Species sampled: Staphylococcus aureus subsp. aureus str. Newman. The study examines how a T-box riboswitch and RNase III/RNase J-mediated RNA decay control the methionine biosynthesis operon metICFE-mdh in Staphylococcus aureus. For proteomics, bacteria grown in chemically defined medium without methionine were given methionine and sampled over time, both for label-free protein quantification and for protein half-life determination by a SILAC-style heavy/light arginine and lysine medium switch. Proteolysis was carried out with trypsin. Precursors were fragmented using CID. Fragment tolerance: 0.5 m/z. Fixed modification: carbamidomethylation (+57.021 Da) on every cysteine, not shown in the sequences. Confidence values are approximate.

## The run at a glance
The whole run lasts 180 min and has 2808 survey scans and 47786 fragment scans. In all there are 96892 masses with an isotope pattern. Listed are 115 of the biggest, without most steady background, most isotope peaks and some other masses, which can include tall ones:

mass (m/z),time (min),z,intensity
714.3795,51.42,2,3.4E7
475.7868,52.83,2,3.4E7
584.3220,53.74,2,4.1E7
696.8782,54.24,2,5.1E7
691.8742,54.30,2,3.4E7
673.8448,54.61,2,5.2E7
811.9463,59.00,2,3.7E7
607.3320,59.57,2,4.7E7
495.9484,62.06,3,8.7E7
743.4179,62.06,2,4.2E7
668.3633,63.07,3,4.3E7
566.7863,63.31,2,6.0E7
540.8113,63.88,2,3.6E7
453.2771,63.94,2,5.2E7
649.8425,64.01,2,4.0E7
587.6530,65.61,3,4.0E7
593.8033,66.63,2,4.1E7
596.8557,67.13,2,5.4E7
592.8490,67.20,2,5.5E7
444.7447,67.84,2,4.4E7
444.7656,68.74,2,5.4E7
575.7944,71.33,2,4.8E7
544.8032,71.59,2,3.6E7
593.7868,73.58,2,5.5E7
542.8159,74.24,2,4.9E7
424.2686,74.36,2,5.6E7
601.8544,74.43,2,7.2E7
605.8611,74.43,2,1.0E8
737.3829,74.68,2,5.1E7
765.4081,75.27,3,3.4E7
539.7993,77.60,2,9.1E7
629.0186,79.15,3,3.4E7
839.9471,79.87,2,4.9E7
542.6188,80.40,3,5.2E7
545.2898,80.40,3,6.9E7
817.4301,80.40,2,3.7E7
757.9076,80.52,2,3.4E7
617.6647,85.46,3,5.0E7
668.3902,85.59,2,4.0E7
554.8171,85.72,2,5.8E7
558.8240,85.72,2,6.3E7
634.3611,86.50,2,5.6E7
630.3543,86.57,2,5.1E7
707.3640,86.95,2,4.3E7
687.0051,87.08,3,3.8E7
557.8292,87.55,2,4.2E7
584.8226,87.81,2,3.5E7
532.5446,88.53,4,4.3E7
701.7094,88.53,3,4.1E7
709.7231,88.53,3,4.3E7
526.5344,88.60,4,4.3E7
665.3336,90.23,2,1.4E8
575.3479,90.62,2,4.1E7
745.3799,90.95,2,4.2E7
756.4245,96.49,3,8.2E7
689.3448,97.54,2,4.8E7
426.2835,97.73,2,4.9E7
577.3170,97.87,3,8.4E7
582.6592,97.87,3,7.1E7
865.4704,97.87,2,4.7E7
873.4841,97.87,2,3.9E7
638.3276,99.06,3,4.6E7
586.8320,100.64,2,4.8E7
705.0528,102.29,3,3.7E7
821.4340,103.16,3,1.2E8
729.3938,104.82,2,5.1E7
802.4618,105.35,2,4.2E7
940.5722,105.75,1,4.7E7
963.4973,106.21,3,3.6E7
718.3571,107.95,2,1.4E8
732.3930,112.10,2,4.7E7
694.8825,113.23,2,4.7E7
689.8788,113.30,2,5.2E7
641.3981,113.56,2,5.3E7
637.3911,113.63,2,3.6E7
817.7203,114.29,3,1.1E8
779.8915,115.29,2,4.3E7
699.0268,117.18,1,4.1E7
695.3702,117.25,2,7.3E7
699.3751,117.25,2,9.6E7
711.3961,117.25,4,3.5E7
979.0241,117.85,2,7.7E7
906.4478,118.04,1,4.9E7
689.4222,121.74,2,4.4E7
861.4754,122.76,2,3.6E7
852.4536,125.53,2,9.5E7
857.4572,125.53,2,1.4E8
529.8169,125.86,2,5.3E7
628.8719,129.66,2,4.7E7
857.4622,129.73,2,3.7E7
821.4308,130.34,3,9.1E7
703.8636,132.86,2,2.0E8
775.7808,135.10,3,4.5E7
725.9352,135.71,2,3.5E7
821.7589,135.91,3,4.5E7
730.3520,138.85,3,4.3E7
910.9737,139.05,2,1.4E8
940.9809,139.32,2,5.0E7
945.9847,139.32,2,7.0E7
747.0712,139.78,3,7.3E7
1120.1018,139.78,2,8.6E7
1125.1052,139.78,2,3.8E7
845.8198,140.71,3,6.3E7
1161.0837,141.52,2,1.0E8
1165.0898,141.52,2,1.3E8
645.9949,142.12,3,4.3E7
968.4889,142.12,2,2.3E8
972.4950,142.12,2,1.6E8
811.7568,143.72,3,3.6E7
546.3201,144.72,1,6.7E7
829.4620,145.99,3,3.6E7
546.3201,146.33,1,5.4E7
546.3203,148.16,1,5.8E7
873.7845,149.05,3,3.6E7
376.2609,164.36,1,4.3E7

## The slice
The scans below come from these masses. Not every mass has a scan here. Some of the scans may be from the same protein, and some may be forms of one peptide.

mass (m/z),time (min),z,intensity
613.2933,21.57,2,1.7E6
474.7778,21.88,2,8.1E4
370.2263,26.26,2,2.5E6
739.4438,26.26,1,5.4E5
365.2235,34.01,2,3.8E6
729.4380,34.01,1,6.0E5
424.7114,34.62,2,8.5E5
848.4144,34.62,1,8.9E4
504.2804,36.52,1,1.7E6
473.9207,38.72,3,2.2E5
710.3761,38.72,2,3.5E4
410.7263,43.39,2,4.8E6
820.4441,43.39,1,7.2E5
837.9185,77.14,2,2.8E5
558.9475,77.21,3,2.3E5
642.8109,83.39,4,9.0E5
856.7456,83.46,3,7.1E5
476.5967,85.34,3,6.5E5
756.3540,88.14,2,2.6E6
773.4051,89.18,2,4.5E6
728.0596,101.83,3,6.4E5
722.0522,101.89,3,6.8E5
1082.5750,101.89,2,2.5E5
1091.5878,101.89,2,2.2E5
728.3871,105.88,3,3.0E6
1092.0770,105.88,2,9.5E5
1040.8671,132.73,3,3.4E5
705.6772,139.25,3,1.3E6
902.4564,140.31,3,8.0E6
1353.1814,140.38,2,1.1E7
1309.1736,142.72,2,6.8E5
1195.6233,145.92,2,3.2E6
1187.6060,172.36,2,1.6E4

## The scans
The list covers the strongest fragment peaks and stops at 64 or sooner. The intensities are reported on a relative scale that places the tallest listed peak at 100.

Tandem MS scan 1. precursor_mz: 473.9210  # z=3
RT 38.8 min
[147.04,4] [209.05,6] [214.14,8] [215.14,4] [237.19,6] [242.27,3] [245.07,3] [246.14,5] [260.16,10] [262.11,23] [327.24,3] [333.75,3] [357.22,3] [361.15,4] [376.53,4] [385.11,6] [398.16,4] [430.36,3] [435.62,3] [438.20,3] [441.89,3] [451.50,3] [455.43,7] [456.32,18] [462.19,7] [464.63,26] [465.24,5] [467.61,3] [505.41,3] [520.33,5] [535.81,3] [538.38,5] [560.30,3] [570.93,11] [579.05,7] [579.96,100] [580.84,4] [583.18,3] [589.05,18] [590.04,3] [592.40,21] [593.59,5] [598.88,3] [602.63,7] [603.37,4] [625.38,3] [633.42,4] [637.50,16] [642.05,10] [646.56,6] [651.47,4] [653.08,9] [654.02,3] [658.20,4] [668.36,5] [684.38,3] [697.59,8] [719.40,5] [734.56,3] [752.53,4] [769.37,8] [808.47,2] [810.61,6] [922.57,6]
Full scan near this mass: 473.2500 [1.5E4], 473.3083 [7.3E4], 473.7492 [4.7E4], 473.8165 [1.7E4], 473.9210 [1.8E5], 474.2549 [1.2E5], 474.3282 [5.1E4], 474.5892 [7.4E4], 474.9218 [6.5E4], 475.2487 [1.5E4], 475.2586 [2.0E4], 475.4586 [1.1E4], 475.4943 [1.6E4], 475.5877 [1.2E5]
ID: HVLTSITYKDDK (99%)
Marked peaks: 147.04 y1 | 237.19 b2 | 262.11 y2 | 441.89 y7^2 | 520.33 b5-H2O | 535.81 y9^2 | 538.38 b5 | 570.93 b10-H2O^2 | 579.96 b10^2 | 592.40 y10^2 | 637.50 b11^2 | 642.05 y11^2 | 651.47 b6 | 668.36 y5 | 752.53 b7 | 769.37 y6

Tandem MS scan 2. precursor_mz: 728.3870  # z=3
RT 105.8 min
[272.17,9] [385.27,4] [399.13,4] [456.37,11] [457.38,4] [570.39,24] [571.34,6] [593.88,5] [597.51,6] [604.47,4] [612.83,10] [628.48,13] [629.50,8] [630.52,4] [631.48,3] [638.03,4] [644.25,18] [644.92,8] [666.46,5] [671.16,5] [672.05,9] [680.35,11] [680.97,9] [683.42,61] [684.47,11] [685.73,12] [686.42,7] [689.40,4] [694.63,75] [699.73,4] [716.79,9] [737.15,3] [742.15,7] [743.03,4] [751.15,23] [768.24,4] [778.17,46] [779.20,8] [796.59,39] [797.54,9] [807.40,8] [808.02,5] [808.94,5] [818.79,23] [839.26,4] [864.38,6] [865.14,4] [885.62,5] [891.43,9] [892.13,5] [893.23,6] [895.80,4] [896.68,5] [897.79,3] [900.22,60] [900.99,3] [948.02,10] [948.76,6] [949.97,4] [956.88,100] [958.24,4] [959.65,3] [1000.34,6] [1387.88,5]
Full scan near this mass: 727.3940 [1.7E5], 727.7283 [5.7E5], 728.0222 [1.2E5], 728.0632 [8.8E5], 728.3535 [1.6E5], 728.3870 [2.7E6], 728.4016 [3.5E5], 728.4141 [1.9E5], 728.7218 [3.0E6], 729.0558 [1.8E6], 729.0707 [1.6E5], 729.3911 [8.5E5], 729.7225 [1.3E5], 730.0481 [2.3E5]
ID: DGVIYTHPINNYILNGITR[Label:13C(6)15N(4)] (99%)
Marked peaks: 272.17 b3 | 385.27 b4 | 456.37 y4 | 457.38 y4 isotope | 570.39 y5 | 571.34 y5 isotope | 612.83 b11^2 | 666.46 y6-NH3 | 683.42 y6 | 684.47 y6 isotope | 685.73 b12-H2O^2 or b12-NH3^2 | 694.63 b12^2 | 751.15 b13^2 | 796.59 y7 | 797.54 y7 isotope | 807.40 b14^2 | 818.79 y14^2 | 891.43 y15-NH3^2 or y15-H2O^2 | 893.23 b16^2 | 900.22 y15^2 | 956.88 y16^2 | 959.65 y8

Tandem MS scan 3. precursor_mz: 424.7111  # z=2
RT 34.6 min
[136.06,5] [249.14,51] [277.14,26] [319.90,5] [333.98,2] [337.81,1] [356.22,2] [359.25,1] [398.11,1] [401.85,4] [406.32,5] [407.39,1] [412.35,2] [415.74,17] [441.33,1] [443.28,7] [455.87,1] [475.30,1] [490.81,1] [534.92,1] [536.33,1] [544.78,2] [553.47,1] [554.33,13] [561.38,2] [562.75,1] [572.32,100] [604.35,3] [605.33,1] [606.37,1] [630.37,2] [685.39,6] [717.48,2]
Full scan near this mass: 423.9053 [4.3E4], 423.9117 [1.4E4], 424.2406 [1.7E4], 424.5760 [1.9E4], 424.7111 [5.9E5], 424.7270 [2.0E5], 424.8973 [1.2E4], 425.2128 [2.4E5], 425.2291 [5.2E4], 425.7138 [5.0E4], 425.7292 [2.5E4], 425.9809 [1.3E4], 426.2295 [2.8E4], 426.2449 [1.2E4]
ID: YIESHSI (99%)
Marked peaks: 249.14 a2 | 277.14 b2 | 406.32 b3 | 407.39 b3 isotope | 415.74 precursor-H2O^2 | 443.28 y4 | 554.33 y5-H2O | 572.32 y5 | 630.37 b5 | 685.39 y6

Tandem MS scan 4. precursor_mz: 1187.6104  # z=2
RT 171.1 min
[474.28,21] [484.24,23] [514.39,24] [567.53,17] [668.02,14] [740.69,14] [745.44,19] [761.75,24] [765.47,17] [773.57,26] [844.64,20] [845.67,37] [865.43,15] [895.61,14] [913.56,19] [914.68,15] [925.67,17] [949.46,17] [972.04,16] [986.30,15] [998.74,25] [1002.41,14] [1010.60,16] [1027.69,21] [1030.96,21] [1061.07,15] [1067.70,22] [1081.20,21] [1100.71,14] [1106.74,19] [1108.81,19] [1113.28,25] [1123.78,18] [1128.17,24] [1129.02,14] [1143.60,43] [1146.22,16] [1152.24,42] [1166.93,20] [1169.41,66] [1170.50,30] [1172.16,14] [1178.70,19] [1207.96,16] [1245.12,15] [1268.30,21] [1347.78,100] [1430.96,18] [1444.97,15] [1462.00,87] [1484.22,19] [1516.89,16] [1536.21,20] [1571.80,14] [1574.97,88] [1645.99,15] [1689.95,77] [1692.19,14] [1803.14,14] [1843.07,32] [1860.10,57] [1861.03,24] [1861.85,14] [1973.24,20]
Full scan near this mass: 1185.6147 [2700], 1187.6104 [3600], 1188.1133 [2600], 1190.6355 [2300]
ID: SANEIGLDLNYSVEELIELSR[Label:13C(6)15N(4)] (90%)
Marked peaks: 514.39 y4 | 740.69 y6 | 845.67 y14^2 | 895.61 b9-H2O | 913.56 b9 | 998.74 y8 | 1010.60 b10-NH3 | 1027.69 b10 | 1108.81 y19^2 | 1178.70 precursor-H2O^2 | 1347.78 y11 | 1462.00 y12 | 1574.97 y13 | 1689.95 y14 | 1803.14 y15 | 1843.07 b17-H2O or y16-NH3 | 1860.10 y16 | 1973.24 y17

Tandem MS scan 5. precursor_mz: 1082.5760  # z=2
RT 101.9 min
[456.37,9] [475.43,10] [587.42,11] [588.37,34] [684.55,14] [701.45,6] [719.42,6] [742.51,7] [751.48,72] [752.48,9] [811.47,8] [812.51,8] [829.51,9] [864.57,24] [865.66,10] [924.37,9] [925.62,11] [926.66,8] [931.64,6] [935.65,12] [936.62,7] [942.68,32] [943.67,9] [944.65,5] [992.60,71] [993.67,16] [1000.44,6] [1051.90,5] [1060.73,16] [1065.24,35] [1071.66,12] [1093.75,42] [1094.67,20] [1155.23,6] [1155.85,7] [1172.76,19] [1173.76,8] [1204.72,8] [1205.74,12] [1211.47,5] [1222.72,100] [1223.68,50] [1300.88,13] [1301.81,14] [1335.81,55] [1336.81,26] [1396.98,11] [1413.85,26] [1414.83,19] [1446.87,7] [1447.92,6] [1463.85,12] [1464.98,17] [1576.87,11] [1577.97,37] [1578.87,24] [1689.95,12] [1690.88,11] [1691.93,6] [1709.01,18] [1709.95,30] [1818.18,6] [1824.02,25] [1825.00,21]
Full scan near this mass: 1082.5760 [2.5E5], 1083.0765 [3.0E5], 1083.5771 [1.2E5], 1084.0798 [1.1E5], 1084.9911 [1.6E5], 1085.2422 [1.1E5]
ID: KLVDMNQIETGAIYIQATR (99%)
Marked peaks: 456.37 b4 | 475.43 y4 | 587.42 b5 | 588.37 y5 | 684.55 b6-NH3 | 701.45 b6 | 751.48 y6 | 752.48 y6 isotope | 811.47 b7-H2O | 829.51 b7 | 864.57 y7 | 865.66 y7 isotope | 925.62 b8-NH3 | 926.66 b8-NH3 isotope | 935.65 y8 | 936.62 y8 isotope | 942.68 b8 | 943.67 b8 isotope | 992.60 y9 | 993.67 y9 isotope | 1071.66 b9 | 1093.75 y10 | 1094.67 y10 isotope | 1172.76 b10 | 1173.76 b10 isotope | 1204.72 y11-H2O | 1205.74 y11-NH3 | 1222.72 y11 | 1223.68 y11 isotope | 1300.88 b12 | 1335.81 y12 | 1336.81 y12 isotope | 1413.85 b13 | 1414.83 b13 isotope | 1446.87 y13-NH3 | 1447.92 y13-NH3 isotope | 1463.85 y13 | 1576.87 b14 | 1577.97 y14 | 1578.87 y14 isotope | 1689.95 b15 | 1690.88 b15 isotope | 1709.01 y15 | 1818.18 b16 | 1824.02 y16 | 1825.00 y16 isotope

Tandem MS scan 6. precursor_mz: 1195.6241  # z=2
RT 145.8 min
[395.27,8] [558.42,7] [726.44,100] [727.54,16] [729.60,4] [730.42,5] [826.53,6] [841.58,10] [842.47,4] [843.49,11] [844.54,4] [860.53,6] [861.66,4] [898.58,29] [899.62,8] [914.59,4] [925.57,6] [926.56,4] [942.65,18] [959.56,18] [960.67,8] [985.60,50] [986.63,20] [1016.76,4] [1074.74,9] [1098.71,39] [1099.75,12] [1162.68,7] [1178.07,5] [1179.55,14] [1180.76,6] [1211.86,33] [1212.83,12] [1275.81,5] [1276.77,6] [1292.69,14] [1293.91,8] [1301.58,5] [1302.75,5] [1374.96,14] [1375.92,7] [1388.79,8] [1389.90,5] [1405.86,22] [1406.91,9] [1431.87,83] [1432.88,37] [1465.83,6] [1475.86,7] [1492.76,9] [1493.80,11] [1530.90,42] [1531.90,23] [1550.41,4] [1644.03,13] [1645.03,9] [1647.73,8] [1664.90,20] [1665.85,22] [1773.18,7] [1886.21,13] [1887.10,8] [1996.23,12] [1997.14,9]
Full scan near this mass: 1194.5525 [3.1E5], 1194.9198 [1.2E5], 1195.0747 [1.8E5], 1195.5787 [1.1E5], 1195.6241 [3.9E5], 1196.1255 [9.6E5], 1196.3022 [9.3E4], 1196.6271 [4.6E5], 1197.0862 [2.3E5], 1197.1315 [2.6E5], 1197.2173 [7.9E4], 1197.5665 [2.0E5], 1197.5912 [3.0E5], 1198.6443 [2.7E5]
ID: GYNAVNQIVGYLLSGDPAYIPR[Label:13C(6)15N(4)] (99%)
Marked peaks: 395.27 y3 | 558.42 y4 | 726.44 y6 | 727.54 y6 isotope | 730.42 b7-NH3 | 841.58 y7 | 843.49 b8-NH3 | 844.54 b8-NH3 isotope | 860.53 b8 | 861.66 b8 isotope | 898.58 y8 | 899.62 y8 isotope | 942.65 b9-NH3 | 959.56 b9 | 960.67 b9 isotope | 985.60 y9 | 986.63 y9 isotope | 1016.76 b10 | 1098.71 y10 | 1099.75 y10 isotope | 1162.68 b11-NH3 | 1179.55 b11 | 1211.86 y11 | 1212.83 y11 isotope | 1275.81 b12-NH3 | 1292.69 b12 | 1374.96 y12 | 1375.92 y12 isotope | 1388.79 b13-NH3 | 1389.90 b13-NH3 isotope | 1405.86 b13 | 1406.91 b13 isotope | 1431.87 y13 | 1432.88 y13 isotope | 1475.86 b14-NH3 | 1492.76 b14 | 1530.90 y14 | 1644.03 y15 | 1645.03 y15 isotope | 1664.90 b16 | 1665.85 b16 isotope | 1886.21 y17 | 1887.10 y17 isotope | 1996.23 b19 | 1997.14 b19 isotope

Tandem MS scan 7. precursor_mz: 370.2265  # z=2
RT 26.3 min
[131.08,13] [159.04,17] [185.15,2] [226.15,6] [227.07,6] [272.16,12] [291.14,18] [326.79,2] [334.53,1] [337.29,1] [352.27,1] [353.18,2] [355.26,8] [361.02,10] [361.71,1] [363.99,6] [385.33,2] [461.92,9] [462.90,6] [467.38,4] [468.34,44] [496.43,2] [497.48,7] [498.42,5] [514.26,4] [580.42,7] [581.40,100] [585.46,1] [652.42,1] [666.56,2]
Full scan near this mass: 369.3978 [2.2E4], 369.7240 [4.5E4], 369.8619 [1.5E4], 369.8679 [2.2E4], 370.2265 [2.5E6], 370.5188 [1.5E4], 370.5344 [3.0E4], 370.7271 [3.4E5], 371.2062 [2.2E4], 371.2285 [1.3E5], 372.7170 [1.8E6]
ID: SAIIEAK[Label:13C(6)15N(2)] (99%)
Marked peaks: 131.08 a2 | 159.04 b2 | 226.15 y2 | 272.16 b3 | 291.14 y5^2 | 355.26 y3 | 361.02 precursor-H2O^2 | 468.34 y4 | 514.26 b5 | 581.40 y5

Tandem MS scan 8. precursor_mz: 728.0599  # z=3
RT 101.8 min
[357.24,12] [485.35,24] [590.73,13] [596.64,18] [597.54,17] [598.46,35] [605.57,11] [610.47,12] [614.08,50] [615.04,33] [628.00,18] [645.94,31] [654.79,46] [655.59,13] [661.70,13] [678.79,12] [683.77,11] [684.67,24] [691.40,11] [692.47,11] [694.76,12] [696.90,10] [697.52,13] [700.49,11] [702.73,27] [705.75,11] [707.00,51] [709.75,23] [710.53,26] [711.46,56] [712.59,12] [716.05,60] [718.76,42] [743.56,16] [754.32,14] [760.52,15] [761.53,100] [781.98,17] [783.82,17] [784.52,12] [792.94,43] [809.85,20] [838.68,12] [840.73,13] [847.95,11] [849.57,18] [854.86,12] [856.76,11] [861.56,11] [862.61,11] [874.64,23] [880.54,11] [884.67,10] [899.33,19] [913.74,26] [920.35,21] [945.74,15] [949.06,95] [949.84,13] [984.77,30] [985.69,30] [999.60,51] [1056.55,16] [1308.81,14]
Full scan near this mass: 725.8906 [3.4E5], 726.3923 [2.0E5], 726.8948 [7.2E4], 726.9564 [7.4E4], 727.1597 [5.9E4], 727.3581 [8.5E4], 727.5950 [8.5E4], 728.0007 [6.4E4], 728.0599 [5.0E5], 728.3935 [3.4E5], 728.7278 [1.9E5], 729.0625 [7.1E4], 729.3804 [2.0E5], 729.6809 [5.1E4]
ID: K[Label:13C(6)15N(2)]LVDMNQIETGAIYIQATR[Label:13C(6)15N(4)] (99%)
Marked peaks: 357.24 y3 | 485.35 y4 | 598.46 y5 | 610.47 b11-H2O^2 | 645.94 b12-H2O^2 | 654.79 b12^2 | 692.47 b6-NH3 | 711.46 b13^2 | 761.53 y6 | 792.94 b14^2 | 840.73 b15-H2O^2 | 849.57 b15^2 | 874.64 y7 | 913.74 b16^2 | 945.74 y8 | 949.06 b17^2 | 999.60 b18^2 | 1308.81 b12

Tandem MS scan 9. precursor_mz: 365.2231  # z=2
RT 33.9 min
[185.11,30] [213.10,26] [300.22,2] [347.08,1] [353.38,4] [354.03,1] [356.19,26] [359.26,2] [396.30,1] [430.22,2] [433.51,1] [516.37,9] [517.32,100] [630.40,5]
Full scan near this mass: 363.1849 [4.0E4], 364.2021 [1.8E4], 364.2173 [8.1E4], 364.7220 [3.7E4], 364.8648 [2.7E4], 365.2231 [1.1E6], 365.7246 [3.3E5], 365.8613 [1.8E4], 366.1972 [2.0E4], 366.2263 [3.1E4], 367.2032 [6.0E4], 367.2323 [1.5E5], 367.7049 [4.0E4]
ID: VISGFAK[Label:13C(6)15N(2)] (98%)
Marked peaks: 185.11 a2 | 213.10 b2 | 300.22 b3 | 430.22 y4 | 517.32 y5 | 630.40 y6

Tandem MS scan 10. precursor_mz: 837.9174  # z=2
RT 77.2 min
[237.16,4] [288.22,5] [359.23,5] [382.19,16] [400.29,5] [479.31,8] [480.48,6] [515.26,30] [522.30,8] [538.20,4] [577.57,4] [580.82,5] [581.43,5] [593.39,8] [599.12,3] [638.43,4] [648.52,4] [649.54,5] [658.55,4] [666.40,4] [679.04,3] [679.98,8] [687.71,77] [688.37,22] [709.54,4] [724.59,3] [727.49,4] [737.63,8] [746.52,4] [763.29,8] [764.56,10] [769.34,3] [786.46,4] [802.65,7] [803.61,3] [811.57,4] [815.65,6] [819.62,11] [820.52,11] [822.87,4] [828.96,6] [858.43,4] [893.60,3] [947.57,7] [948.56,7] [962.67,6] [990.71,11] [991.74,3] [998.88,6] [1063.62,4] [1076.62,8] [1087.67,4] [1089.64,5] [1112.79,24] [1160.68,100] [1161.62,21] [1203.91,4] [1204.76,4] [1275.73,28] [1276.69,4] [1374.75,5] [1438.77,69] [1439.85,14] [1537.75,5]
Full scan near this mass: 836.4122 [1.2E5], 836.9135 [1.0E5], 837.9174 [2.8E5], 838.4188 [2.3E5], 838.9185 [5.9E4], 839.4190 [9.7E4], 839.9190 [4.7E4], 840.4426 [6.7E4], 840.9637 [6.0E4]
ID: HVYDPTCGSGSLLLR (99%)
Marked peaks: 237.16 b2 | 288.22 y2 | 382.19 b3-H2O | 400.29 b3 | 515.26 b4 | 638.43 y12^2 | 658.55 y6 | 727.49 y7-H2O | 802.65 y8 | 803.61 y8 isotope | 828.96 precursor-H2O^2 | 962.67 y9 | 1063.62 y10 | 1160.68 y11 | 1275.73 y12 | 1276.69 y12 isotope | 1438.77 y13 | 1439.85 y13 isotope | 1537.75 y14

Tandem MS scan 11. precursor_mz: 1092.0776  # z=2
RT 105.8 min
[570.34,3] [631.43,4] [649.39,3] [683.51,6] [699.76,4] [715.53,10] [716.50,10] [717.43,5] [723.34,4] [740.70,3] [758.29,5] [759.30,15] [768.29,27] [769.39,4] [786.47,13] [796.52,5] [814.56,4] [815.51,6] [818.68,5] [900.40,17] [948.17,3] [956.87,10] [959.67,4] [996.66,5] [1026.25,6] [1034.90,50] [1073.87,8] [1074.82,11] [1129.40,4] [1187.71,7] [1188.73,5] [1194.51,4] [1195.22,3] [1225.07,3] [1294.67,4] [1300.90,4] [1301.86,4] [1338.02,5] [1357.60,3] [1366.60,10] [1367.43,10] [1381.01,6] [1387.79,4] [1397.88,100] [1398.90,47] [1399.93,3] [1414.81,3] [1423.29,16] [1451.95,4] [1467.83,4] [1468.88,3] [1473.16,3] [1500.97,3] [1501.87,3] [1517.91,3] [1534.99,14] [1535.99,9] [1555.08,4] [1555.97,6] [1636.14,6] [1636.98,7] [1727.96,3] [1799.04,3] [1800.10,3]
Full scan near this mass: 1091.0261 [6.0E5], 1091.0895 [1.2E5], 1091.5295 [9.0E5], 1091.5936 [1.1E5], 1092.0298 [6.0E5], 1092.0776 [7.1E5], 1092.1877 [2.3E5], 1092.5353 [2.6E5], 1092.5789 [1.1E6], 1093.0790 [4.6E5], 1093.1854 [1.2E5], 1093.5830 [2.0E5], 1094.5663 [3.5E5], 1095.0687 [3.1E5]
Same neutral mass as scan 2, at another charge and at about the same time. Shared peaks include scan 2's y5, y6, y7, y8, y14^2, y15^2 and y16^2.
ID: DGVIYTHPINNYILNGITR[Label:13C(6)15N(4)] (99%)
Marked peaks: 570.34 y5 | 631.43 b6-H2O | 649.39 b6 | 683.51 y6 | 759.30 y13-H2O^2 | 768.29 y13^2 | 786.47 b7 | 796.52 y7 | 818.68 y14^2 | 900.40 y15^2 | 956.87 y16^2 | 959.67 y8 | 996.66 b9 | 1034.90 y18^2 | 1187.71 y10 | 1188.73 y10 isotope | 1300.90 y11 | 1301.86 y11 isotope | 1387.79 b12 | 1397.88 y12 | 1398.90 y12 isotope | 1500.97 b13 | 1501.87 b13 isotope | 1517.91 y13-NH3 | 1534.99 y13 | 1535.99 y13 isotope | 1727.96 b15 | 1799.04 y15 | 1800.10 y15 isotope

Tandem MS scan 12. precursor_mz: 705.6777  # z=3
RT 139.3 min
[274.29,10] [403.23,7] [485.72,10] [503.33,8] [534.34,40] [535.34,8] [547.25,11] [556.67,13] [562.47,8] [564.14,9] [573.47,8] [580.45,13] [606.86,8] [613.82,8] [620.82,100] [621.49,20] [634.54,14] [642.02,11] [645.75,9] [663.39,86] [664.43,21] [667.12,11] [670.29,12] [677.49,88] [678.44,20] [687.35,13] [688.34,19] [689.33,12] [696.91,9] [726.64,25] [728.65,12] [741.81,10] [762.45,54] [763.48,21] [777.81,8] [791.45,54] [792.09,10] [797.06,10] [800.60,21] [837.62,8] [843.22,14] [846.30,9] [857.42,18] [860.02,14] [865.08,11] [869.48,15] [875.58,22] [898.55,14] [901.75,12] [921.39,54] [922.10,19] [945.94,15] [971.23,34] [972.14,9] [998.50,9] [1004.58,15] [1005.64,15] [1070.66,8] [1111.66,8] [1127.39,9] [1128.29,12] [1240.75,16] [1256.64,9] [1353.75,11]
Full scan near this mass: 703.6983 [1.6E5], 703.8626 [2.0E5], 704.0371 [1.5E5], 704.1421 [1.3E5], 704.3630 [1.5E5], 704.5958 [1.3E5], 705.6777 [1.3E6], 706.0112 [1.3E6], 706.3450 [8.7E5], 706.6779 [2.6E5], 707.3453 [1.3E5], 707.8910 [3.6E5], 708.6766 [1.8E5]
ID: none found

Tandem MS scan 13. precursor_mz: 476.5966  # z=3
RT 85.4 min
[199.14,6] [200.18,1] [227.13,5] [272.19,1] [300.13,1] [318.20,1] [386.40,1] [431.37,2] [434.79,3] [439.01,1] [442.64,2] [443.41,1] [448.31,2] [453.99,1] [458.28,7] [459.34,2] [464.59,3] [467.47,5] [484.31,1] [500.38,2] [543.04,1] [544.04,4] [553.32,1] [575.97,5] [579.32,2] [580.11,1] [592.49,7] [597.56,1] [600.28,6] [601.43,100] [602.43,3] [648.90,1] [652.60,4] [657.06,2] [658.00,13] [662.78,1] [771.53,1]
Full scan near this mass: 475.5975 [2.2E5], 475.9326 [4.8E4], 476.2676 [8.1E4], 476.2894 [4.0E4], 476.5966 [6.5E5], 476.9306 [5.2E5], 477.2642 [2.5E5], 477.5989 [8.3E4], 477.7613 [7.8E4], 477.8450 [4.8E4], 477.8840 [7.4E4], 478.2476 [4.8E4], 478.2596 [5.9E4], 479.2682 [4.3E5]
ID: LLDSDLSSLHISK (99%)
Marked peaks: 199.14 a2 | 227.13 b2 | 442.64 y8^2 | 579.32 y5-H2O | 601.43 y11^2 | 658.00 y12^2

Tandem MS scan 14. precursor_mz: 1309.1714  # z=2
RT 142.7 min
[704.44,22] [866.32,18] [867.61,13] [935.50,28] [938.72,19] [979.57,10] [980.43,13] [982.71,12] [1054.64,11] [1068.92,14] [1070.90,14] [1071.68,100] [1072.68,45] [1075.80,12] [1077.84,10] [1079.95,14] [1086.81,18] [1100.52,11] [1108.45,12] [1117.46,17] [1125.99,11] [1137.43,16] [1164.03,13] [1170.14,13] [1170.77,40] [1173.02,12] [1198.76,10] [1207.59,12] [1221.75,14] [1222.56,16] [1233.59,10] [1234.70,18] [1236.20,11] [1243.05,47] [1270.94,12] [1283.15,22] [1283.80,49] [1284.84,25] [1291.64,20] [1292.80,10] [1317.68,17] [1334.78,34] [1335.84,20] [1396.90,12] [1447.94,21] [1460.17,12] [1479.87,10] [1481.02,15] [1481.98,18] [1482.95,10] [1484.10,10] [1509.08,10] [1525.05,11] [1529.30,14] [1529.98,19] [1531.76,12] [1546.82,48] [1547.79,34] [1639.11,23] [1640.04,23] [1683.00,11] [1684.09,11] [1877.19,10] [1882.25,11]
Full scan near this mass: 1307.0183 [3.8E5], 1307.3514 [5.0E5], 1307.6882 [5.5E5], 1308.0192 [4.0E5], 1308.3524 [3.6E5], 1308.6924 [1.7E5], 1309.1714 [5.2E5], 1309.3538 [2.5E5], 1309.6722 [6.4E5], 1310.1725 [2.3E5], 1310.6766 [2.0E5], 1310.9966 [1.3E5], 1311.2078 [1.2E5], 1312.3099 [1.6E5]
ID: unidentified

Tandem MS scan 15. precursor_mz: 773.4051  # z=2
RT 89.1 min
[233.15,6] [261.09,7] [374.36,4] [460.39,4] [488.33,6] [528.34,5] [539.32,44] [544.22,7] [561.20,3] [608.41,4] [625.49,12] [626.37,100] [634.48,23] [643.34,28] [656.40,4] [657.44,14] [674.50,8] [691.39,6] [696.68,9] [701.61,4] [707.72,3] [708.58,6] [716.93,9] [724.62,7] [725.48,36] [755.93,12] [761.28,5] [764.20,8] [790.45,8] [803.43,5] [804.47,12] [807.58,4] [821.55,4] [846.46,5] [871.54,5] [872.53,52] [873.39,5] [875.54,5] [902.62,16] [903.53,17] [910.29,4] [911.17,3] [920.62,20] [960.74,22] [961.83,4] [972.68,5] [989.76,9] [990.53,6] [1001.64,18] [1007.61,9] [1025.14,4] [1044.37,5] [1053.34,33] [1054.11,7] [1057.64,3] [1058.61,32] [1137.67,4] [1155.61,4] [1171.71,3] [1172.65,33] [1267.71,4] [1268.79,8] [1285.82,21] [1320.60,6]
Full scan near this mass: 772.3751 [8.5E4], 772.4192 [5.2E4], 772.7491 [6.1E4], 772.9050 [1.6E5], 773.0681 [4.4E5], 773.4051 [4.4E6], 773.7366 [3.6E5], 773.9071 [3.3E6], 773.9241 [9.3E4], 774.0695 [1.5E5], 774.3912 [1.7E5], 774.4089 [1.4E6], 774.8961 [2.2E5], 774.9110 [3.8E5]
ID: IFLNGEFVSPSEAK[Label:13C(6)15N(2)] (99%)
Marked peaks: 233.15 a2 | 261.09 b2 | 374.36 b3 | 460.39 a4 | 488.33 b4 | 528.34 b5-NH3 | 539.32 y5 | 608.41 y6-H2O | 626.37 y6 | 634.48 y12-H2O^2 | 643.34 y12^2 | 656.40 b6-H2O | 657.44 b6-NH3 | 674.50 b6 | 716.93 y13^2 | 725.48 y7 | 803.43 b7-H2O | 804.47 b7-NH3 | 821.55 b7 | 872.53 y8 | 873.39 y8 isotope | 902.62 b8-H2O | 903.53 b8-NH3 | 920.62 b8 | 1001.64 y9 | 1007.61 b9 | 1058.61 y10 | 1155.61 y11-NH3 | 1172.65 y11 | 1267.71 y12-H2O | 1268.79 y12-NH3 | 1285.82 y12 | 1320.60 b12

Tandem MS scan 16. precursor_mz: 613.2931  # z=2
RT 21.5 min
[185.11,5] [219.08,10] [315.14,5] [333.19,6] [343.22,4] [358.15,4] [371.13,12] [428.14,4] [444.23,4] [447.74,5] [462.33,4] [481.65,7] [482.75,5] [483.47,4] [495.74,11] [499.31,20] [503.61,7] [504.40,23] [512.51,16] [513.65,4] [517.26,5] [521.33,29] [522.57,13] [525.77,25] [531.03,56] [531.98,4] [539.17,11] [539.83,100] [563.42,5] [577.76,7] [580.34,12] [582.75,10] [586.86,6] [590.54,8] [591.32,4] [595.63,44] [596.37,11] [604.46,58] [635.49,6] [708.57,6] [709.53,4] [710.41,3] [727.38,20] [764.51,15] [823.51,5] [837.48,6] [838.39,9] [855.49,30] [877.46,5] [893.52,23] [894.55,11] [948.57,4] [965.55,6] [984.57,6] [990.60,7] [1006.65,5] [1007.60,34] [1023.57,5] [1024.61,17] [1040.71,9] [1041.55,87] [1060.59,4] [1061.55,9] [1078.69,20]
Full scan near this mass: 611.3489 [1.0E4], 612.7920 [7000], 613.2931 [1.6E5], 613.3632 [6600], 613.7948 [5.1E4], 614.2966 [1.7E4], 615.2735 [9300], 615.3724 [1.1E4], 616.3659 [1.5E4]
ID: AIGEQK[Label:13C(6)15N(2)]EENAE (99%)
Marked peaks: 185.11 b2 | 219.08 y2 | 315.14 y3-H2O | 333.19 y3 | 343.22 a4 | 371.13 b4 | 444.23 y4-H2O | 462.33 y4 | 499.31 b5 | 504.40 b9^2 | 512.51 y9-H2O^2 | 521.33 y9^2 | 531.03 b10-H2O^2 | 539.83 b10^2 | 604.46 precursor-H2O^2 | 635.49 b6 | 727.38 y6 | 764.51 b7 | 837.48 y7-H2O | 838.39 y7-NH3 | 855.49 y7 | 893.52 b8 | 894.55 b8 isotope | 984.57 y8 | 990.60 b9-NH3 | 1007.60 b9 | 1023.57 y9-H2O | 1024.61 y9-NH3 | 1041.55 y9 | 1060.59 b10-H2O | 1061.55 b10-NH3 | 1078.69 b10

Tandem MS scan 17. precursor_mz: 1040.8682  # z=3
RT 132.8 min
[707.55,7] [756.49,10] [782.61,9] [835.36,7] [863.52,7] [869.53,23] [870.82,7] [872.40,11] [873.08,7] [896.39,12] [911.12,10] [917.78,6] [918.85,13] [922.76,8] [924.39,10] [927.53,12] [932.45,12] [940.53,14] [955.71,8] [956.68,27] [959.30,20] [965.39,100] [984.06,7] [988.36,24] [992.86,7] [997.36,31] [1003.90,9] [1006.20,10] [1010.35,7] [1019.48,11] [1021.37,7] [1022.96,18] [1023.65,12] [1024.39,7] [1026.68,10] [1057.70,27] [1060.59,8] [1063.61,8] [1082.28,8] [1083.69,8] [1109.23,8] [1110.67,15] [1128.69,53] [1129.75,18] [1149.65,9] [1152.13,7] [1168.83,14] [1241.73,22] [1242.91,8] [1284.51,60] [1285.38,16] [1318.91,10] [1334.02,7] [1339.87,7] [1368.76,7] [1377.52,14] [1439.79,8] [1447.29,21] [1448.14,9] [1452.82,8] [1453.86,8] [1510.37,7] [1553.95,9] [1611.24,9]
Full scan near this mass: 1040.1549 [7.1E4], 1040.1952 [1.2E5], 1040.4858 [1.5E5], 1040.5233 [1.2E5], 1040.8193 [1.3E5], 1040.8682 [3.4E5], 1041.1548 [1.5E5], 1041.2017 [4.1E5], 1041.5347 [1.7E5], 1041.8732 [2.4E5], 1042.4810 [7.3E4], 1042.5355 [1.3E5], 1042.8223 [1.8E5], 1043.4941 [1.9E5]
ID: AAEK[Label:13C(6)15N(2)]AGIEGLDEFLTGPTAIATSSEDAVAAAK[Label:13C(6)15N(2)] (99%)
Marked peaks: 707.55 y15^2 | 782.61 y8 | 869.53 y9 | 940.53 b19^2 | 956.68 y10 | 965.39 y20^2 | 997.36 b20^2 | 1023.65 b21-H2O^2 | 1057.70 y11 | 1063.61 b11 | 1110.67 y12-H2O | 1128.69 y12 | 1129.75 y12 isotope | 1241.73 y13 | 1242.91 y13 isotope | 1284.51 y26-H2O^2 | 1318.91 b27-H2O^2 | 1339.87 b13 | 1377.52 b28^2 | 1452.82 b14 | 1453.86 b14 isotope | 1553.95 b15

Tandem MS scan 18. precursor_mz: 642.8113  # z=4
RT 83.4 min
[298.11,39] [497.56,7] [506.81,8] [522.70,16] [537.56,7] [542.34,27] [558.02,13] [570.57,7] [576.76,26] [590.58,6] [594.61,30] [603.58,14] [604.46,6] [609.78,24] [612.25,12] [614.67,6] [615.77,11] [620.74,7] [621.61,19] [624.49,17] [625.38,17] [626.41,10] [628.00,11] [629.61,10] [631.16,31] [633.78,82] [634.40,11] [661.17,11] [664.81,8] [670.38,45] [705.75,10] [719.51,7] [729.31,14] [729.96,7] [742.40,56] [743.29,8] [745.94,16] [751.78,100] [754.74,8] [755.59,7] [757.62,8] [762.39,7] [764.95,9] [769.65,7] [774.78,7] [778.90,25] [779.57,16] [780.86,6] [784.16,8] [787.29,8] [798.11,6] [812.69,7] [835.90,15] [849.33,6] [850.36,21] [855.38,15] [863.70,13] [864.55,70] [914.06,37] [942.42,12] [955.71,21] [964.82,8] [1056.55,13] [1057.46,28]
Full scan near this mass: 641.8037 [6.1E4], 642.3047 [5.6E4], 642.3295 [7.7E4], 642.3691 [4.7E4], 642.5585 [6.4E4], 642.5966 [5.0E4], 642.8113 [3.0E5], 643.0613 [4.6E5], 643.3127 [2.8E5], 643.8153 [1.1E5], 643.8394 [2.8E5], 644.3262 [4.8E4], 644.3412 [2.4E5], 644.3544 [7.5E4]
ID: SYDR[Label:13C(6)15N(4)]PYDHLENGVNGVTVEDIR[Label:13C(6)15N(4)] (99%)
Marked peaks: 298.11 y2 | 506.81 y9^2 | 522.70 b8^2 | 542.34 y4 | 609.78 b16^3 | 612.25 b5-NH3 | 742.40 y6 | 743.29 y6 isotope | 778.90 b13^2 | 835.90 b14^2 | 855.38 b15-H2O^2 | 864.55 b15^2 | 914.06 b16^2 | 964.82 b17^2

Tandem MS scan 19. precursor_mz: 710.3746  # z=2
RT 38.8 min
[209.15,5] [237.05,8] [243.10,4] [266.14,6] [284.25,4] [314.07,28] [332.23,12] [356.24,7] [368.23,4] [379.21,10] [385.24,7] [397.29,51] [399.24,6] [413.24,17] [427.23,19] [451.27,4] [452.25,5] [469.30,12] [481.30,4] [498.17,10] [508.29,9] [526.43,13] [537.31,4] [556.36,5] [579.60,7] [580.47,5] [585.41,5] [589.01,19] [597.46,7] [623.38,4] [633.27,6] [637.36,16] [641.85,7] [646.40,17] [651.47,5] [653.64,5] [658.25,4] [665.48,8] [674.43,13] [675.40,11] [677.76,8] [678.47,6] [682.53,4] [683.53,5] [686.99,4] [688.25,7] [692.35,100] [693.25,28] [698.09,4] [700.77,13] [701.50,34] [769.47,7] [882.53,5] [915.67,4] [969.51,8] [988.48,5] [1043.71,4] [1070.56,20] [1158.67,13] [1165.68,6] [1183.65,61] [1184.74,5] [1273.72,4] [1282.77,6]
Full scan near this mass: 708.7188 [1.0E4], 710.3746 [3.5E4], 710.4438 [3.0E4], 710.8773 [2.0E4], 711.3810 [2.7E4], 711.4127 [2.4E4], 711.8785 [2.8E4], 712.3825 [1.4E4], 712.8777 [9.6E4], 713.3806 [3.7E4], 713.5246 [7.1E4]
The same neutral mass as scan 1, in a different charge state and at about the same time. Recurring here: scan 1's b2, b11^2, y6 and y11^2.
ID: HVLTSITYKDDK (99%)
Marked peaks: 209.15 a2 | 237.05 b2 | 332.23 b3-H2O | 385.24 y6^2 | 451.27 b4 | 623.38 a6 | 637.36 b11^2 | 641.85 y11^2 | 701.50 precursor-H2O^2 | 769.47 y6 | 882.53 y7 | 915.67 b8 | 969.51 y8 | 1043.71 b9 | 1070.56 y9 | 1158.67 b10 | 1165.68 y10-H2O | 1183.65 y10 | 1184.74 y10 isotope | 1273.72 b11 | 1282.77 y11

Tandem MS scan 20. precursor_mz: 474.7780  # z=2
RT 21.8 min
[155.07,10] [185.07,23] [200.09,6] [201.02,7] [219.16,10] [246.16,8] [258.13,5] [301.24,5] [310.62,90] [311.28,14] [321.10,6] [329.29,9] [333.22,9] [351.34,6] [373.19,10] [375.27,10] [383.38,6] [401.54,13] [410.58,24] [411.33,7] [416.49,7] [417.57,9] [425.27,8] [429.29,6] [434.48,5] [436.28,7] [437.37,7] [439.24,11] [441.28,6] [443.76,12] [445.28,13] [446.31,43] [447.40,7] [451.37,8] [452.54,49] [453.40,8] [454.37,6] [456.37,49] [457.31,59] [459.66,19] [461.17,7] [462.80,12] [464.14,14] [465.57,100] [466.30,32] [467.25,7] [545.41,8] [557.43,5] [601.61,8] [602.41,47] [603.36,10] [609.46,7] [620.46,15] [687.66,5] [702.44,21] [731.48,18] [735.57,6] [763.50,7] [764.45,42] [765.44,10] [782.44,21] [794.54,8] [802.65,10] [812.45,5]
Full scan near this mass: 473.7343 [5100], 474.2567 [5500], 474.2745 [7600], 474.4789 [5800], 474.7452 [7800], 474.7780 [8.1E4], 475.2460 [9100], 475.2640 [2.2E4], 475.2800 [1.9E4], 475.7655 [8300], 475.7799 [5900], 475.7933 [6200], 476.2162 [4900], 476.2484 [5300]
ID: GAAEGVIR[Label:13C(6)15N(4)]R[Label:13C(6)15N(4)] (99%)
Marked peaks: 185.07 y1 | 200.09 b3 | 310.62 y5^2 | 329.29 b4 | 333.22 y2-H2O | 351.34 y2 | 375.27 y6^2 | 446.31 y3-H2O or y8^2 | 464.14 y3 | 465.57 precursor-H2O^2 | 545.41 y4-H2O | 620.46 y5 | 731.48 y6-H2O | 764.45 b8 | 765.44 b8 isotope

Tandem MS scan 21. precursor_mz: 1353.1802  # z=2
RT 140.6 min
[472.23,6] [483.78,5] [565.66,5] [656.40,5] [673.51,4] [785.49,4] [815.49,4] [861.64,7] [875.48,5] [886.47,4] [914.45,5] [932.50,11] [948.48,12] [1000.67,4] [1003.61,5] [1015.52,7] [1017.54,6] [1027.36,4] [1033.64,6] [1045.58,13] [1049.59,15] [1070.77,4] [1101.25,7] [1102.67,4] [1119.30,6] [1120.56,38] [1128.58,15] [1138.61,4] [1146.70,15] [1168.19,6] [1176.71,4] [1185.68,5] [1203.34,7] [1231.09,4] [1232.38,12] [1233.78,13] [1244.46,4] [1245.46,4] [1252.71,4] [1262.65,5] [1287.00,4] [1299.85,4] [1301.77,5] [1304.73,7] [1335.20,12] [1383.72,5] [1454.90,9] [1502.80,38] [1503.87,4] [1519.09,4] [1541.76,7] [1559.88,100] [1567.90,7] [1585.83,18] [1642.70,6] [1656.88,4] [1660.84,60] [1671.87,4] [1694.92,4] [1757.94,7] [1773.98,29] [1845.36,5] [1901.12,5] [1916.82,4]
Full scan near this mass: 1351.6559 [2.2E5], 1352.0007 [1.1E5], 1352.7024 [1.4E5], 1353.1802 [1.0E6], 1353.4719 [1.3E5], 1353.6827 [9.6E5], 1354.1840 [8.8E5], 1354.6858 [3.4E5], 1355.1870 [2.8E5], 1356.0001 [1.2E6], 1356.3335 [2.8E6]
ID: AGIEGLDEFLTGPTAIATSSEDAVAAAK (99%)
Marked peaks: 656.40 b7 | 785.49 b8 | 914.45 b9-H2O | 932.50 b9 | 948.48 y10 | 1017.54 a10 | 1045.58 b10 | 1049.59 y11 | 1102.67 y12-H2O | 1120.56 y12 | 1128.58 b11-H2O | 1146.70 b11 | 1168.19 y24^2 | 1185.68 b12-H2O | 1233.78 y13 | 1304.73 y14 | 1383.72 b14-H2O | 1454.90 b15-H2O | 1502.80 y16 | 1503.87 y16 isotope | 1541.76 y17-H2O | 1559.88 y17 | 1567.90 b16-H2O | 1585.83 b16 | 1656.88 b17 | 1660.84 y18 | 1757.94 b18 | 1773.98 y19

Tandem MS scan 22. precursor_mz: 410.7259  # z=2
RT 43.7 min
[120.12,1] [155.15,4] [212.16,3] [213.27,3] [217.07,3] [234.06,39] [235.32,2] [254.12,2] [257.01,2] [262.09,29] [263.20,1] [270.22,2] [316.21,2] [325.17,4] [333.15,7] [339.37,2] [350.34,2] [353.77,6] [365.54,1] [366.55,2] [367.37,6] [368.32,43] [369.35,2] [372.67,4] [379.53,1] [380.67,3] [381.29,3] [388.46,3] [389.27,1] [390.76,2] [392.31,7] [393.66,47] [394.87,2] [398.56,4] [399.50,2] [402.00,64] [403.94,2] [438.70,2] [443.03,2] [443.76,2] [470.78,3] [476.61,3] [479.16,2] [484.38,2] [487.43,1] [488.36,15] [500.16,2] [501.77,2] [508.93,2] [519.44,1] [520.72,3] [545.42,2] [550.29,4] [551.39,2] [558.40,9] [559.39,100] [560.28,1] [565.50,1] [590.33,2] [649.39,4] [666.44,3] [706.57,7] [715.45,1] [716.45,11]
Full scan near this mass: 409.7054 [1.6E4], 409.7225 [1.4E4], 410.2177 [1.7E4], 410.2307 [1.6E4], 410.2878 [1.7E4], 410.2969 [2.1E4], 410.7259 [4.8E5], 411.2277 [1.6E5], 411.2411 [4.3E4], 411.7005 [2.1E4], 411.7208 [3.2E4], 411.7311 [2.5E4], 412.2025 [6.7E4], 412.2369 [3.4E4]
ID: NFAYAVK[Label:13C(6)15N(2)] (99%)
Marked peaks: 155.15 y1 | 234.06 a2 | 262.09 b2 | 325.17 y3 | 333.15 b3 | 353.77 y6^2 | 402.00 precursor-H2O^2 | 479.16 b4-NH3 | 488.36 y4 | 550.29 b5-NH3 | 559.39 y5 | 560.28 y5 isotope | 649.39 b6-NH3 | 666.44 b6 | 706.57 y6

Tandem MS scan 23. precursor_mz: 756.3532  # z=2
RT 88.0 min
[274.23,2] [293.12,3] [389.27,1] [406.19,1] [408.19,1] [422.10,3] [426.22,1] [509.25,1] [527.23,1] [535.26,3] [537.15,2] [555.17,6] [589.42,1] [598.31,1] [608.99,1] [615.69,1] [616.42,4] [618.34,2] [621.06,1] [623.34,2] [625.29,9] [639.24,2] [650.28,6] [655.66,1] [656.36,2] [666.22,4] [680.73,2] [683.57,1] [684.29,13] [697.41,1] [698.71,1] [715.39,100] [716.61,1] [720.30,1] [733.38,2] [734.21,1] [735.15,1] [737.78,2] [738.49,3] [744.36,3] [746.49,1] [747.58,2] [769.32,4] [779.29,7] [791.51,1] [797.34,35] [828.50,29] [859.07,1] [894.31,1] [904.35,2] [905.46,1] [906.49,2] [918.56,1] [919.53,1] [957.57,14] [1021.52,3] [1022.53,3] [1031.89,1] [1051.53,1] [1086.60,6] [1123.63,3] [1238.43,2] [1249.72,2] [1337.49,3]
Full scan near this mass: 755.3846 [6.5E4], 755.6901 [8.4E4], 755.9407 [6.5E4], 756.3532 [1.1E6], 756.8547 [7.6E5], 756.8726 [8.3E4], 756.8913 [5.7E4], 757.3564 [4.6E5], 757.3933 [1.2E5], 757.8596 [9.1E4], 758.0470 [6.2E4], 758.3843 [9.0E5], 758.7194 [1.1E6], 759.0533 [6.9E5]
ID: FDYEELPTQDVR (99%)
Marked peaks: 274.23 y2 | 537.15 b4-H2O | 555.17 b4 | 616.42 y10-H2O^2 | 618.34 y5 | 625.29 y10^2 | 666.22 b5-H2O | 684.29 b5 | 715.39 y6 | 769.32 a6 | 779.29 b6-H2O | 797.34 b6 | 828.50 y7 | 957.57 y8 | 1086.60 y9 | 1123.63 b9 | 1238.43 b10 | 1337.49 b11

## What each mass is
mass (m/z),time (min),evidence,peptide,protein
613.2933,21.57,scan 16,AIGEQK[Label:13C(6)15N(2)]EENAE,rplJ
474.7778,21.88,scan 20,GAAEGVIR[Label:13C(6)15N(4)]R[Label:13C(6)15N(4)],hsdM
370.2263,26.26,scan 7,SAIIEAK[Label:13C(6)15N(2)],rplJ
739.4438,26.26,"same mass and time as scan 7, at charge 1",SAIIEAK[Label:13C(6)15N(2)],rplJ
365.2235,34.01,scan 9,VISGFAK[Label:13C(6)15N(2)],rplJ
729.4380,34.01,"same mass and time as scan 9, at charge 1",VISGFAK[Label:13C(6)15N(2)],rplJ
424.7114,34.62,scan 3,YIESHSI,dat
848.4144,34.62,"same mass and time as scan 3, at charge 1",YIESHSI,dat
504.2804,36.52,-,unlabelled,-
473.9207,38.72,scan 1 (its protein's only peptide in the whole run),HVLTSITYKDDK,Uncharacterized protein (A0A0H3KIQ0) (rests on one peptide)
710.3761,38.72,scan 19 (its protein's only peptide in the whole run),HVLTSITYKDDK,Uncharacterized protein (A0A0H3KIQ0) (rests on one peptide)
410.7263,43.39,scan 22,NFAYAVK[Label:13C(6)15N(2)],rplJ
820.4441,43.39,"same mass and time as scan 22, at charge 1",NFAYAVK[Label:13C(6)15N(2)],rplJ
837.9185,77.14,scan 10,HVYDPTCGSGSLLLR,hsdM
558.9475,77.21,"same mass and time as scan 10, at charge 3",HVYDPTCGSGSLLLR,hsdM
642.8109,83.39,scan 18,SYDR[Label:13C(6)15N(4)]PYDHLENGVNGVTVEDIR[Label:13C(6)15N(4)],dat
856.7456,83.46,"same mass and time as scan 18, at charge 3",SYDR[Label:13C(6)15N(4)]PYDHLENGVNGVTVEDIR[Label:13C(6)15N(4)],dat
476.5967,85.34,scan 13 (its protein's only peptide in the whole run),LLDSDLSSLHISK,DNA-binding protein (A0A166J4N5) (rests on one peptide)
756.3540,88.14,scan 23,FDYEELPTQDVR,NWMN_1518
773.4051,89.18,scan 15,IFLNGEFVSPSEAK[Label:13C(6)15N(2)],dat
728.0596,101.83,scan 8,K[Label:13C(6)15N(2)]LVDMNQIETGAIYIQATR[Label:13C(6)15N(4)],dat
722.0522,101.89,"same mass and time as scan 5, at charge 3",KLVDMNQIETGAIYIQATR,dat
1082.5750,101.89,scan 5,KLVDMNQIETGAIYIQATR,dat
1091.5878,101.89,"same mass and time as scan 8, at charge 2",K[Label:13C(6)15N(2)]LVDMNQIETGAIYIQATR[Label:13C(6)15N(4)],dat
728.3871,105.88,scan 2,DGVIYTHPINNYILNGITR[Label:13C(6)15N(4)],dat
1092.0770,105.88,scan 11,DGVIYTHPINNYILNGITR[Label:13C(6)15N(4)],dat
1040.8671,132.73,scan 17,AAEK[Label:13C(6)15N(2)]AGIEGLDEFLTGPTAIATSSEDAVAAAK[Label:13C(6)15N(2)],rplJ
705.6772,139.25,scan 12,unlabelled,-
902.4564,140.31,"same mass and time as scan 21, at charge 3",AGIEGLDEFLTGPTAIATSSEDAVAAAK,rplJ
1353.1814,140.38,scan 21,AGIEGLDEFLTGPTAIATSSEDAVAAAK,rplJ
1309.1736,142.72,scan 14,unlabelled,-
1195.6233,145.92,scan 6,GYNAVNQIVGYLLSGDPAYIPR[Label:13C(6)15N(4)],NWMN_1518
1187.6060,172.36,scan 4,SANEIGLDLNYSVEELIELSR[Label:13C(6)15N(4)],dat

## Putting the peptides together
- Scans 2, 3, 4, 5, 8, 11, 15 and 18: 6 peptides of D-alanine aminotransferase (dat, P63511). These scans cover residues 4-17, 55-94, 118-139, 189-207 and 276-282 of its 282 residues.
- Scans 6 and 23: 2 peptides of UPF0297 protein NWMN_1518 (NWMN_1518, A6QHF8). These scans cover residues 10-21 and 35-56 of its 86 residues.
- Scans 7, 9, 16, 17, 21 and 22: 6 peptides of Large ribosomal subunit protein uL10 (rplJ, A6QEJ1). These scans cover residues 2-8, 63-101 and 149-166 of its 166 residues.
- Scans 10 and 20: 2 peptides of site-specific DNA-methyltransferase (adenine-specific) (hsdM, A0A0H3K971). These scans cover residues 287-301 and 423-431 of its 579 residues.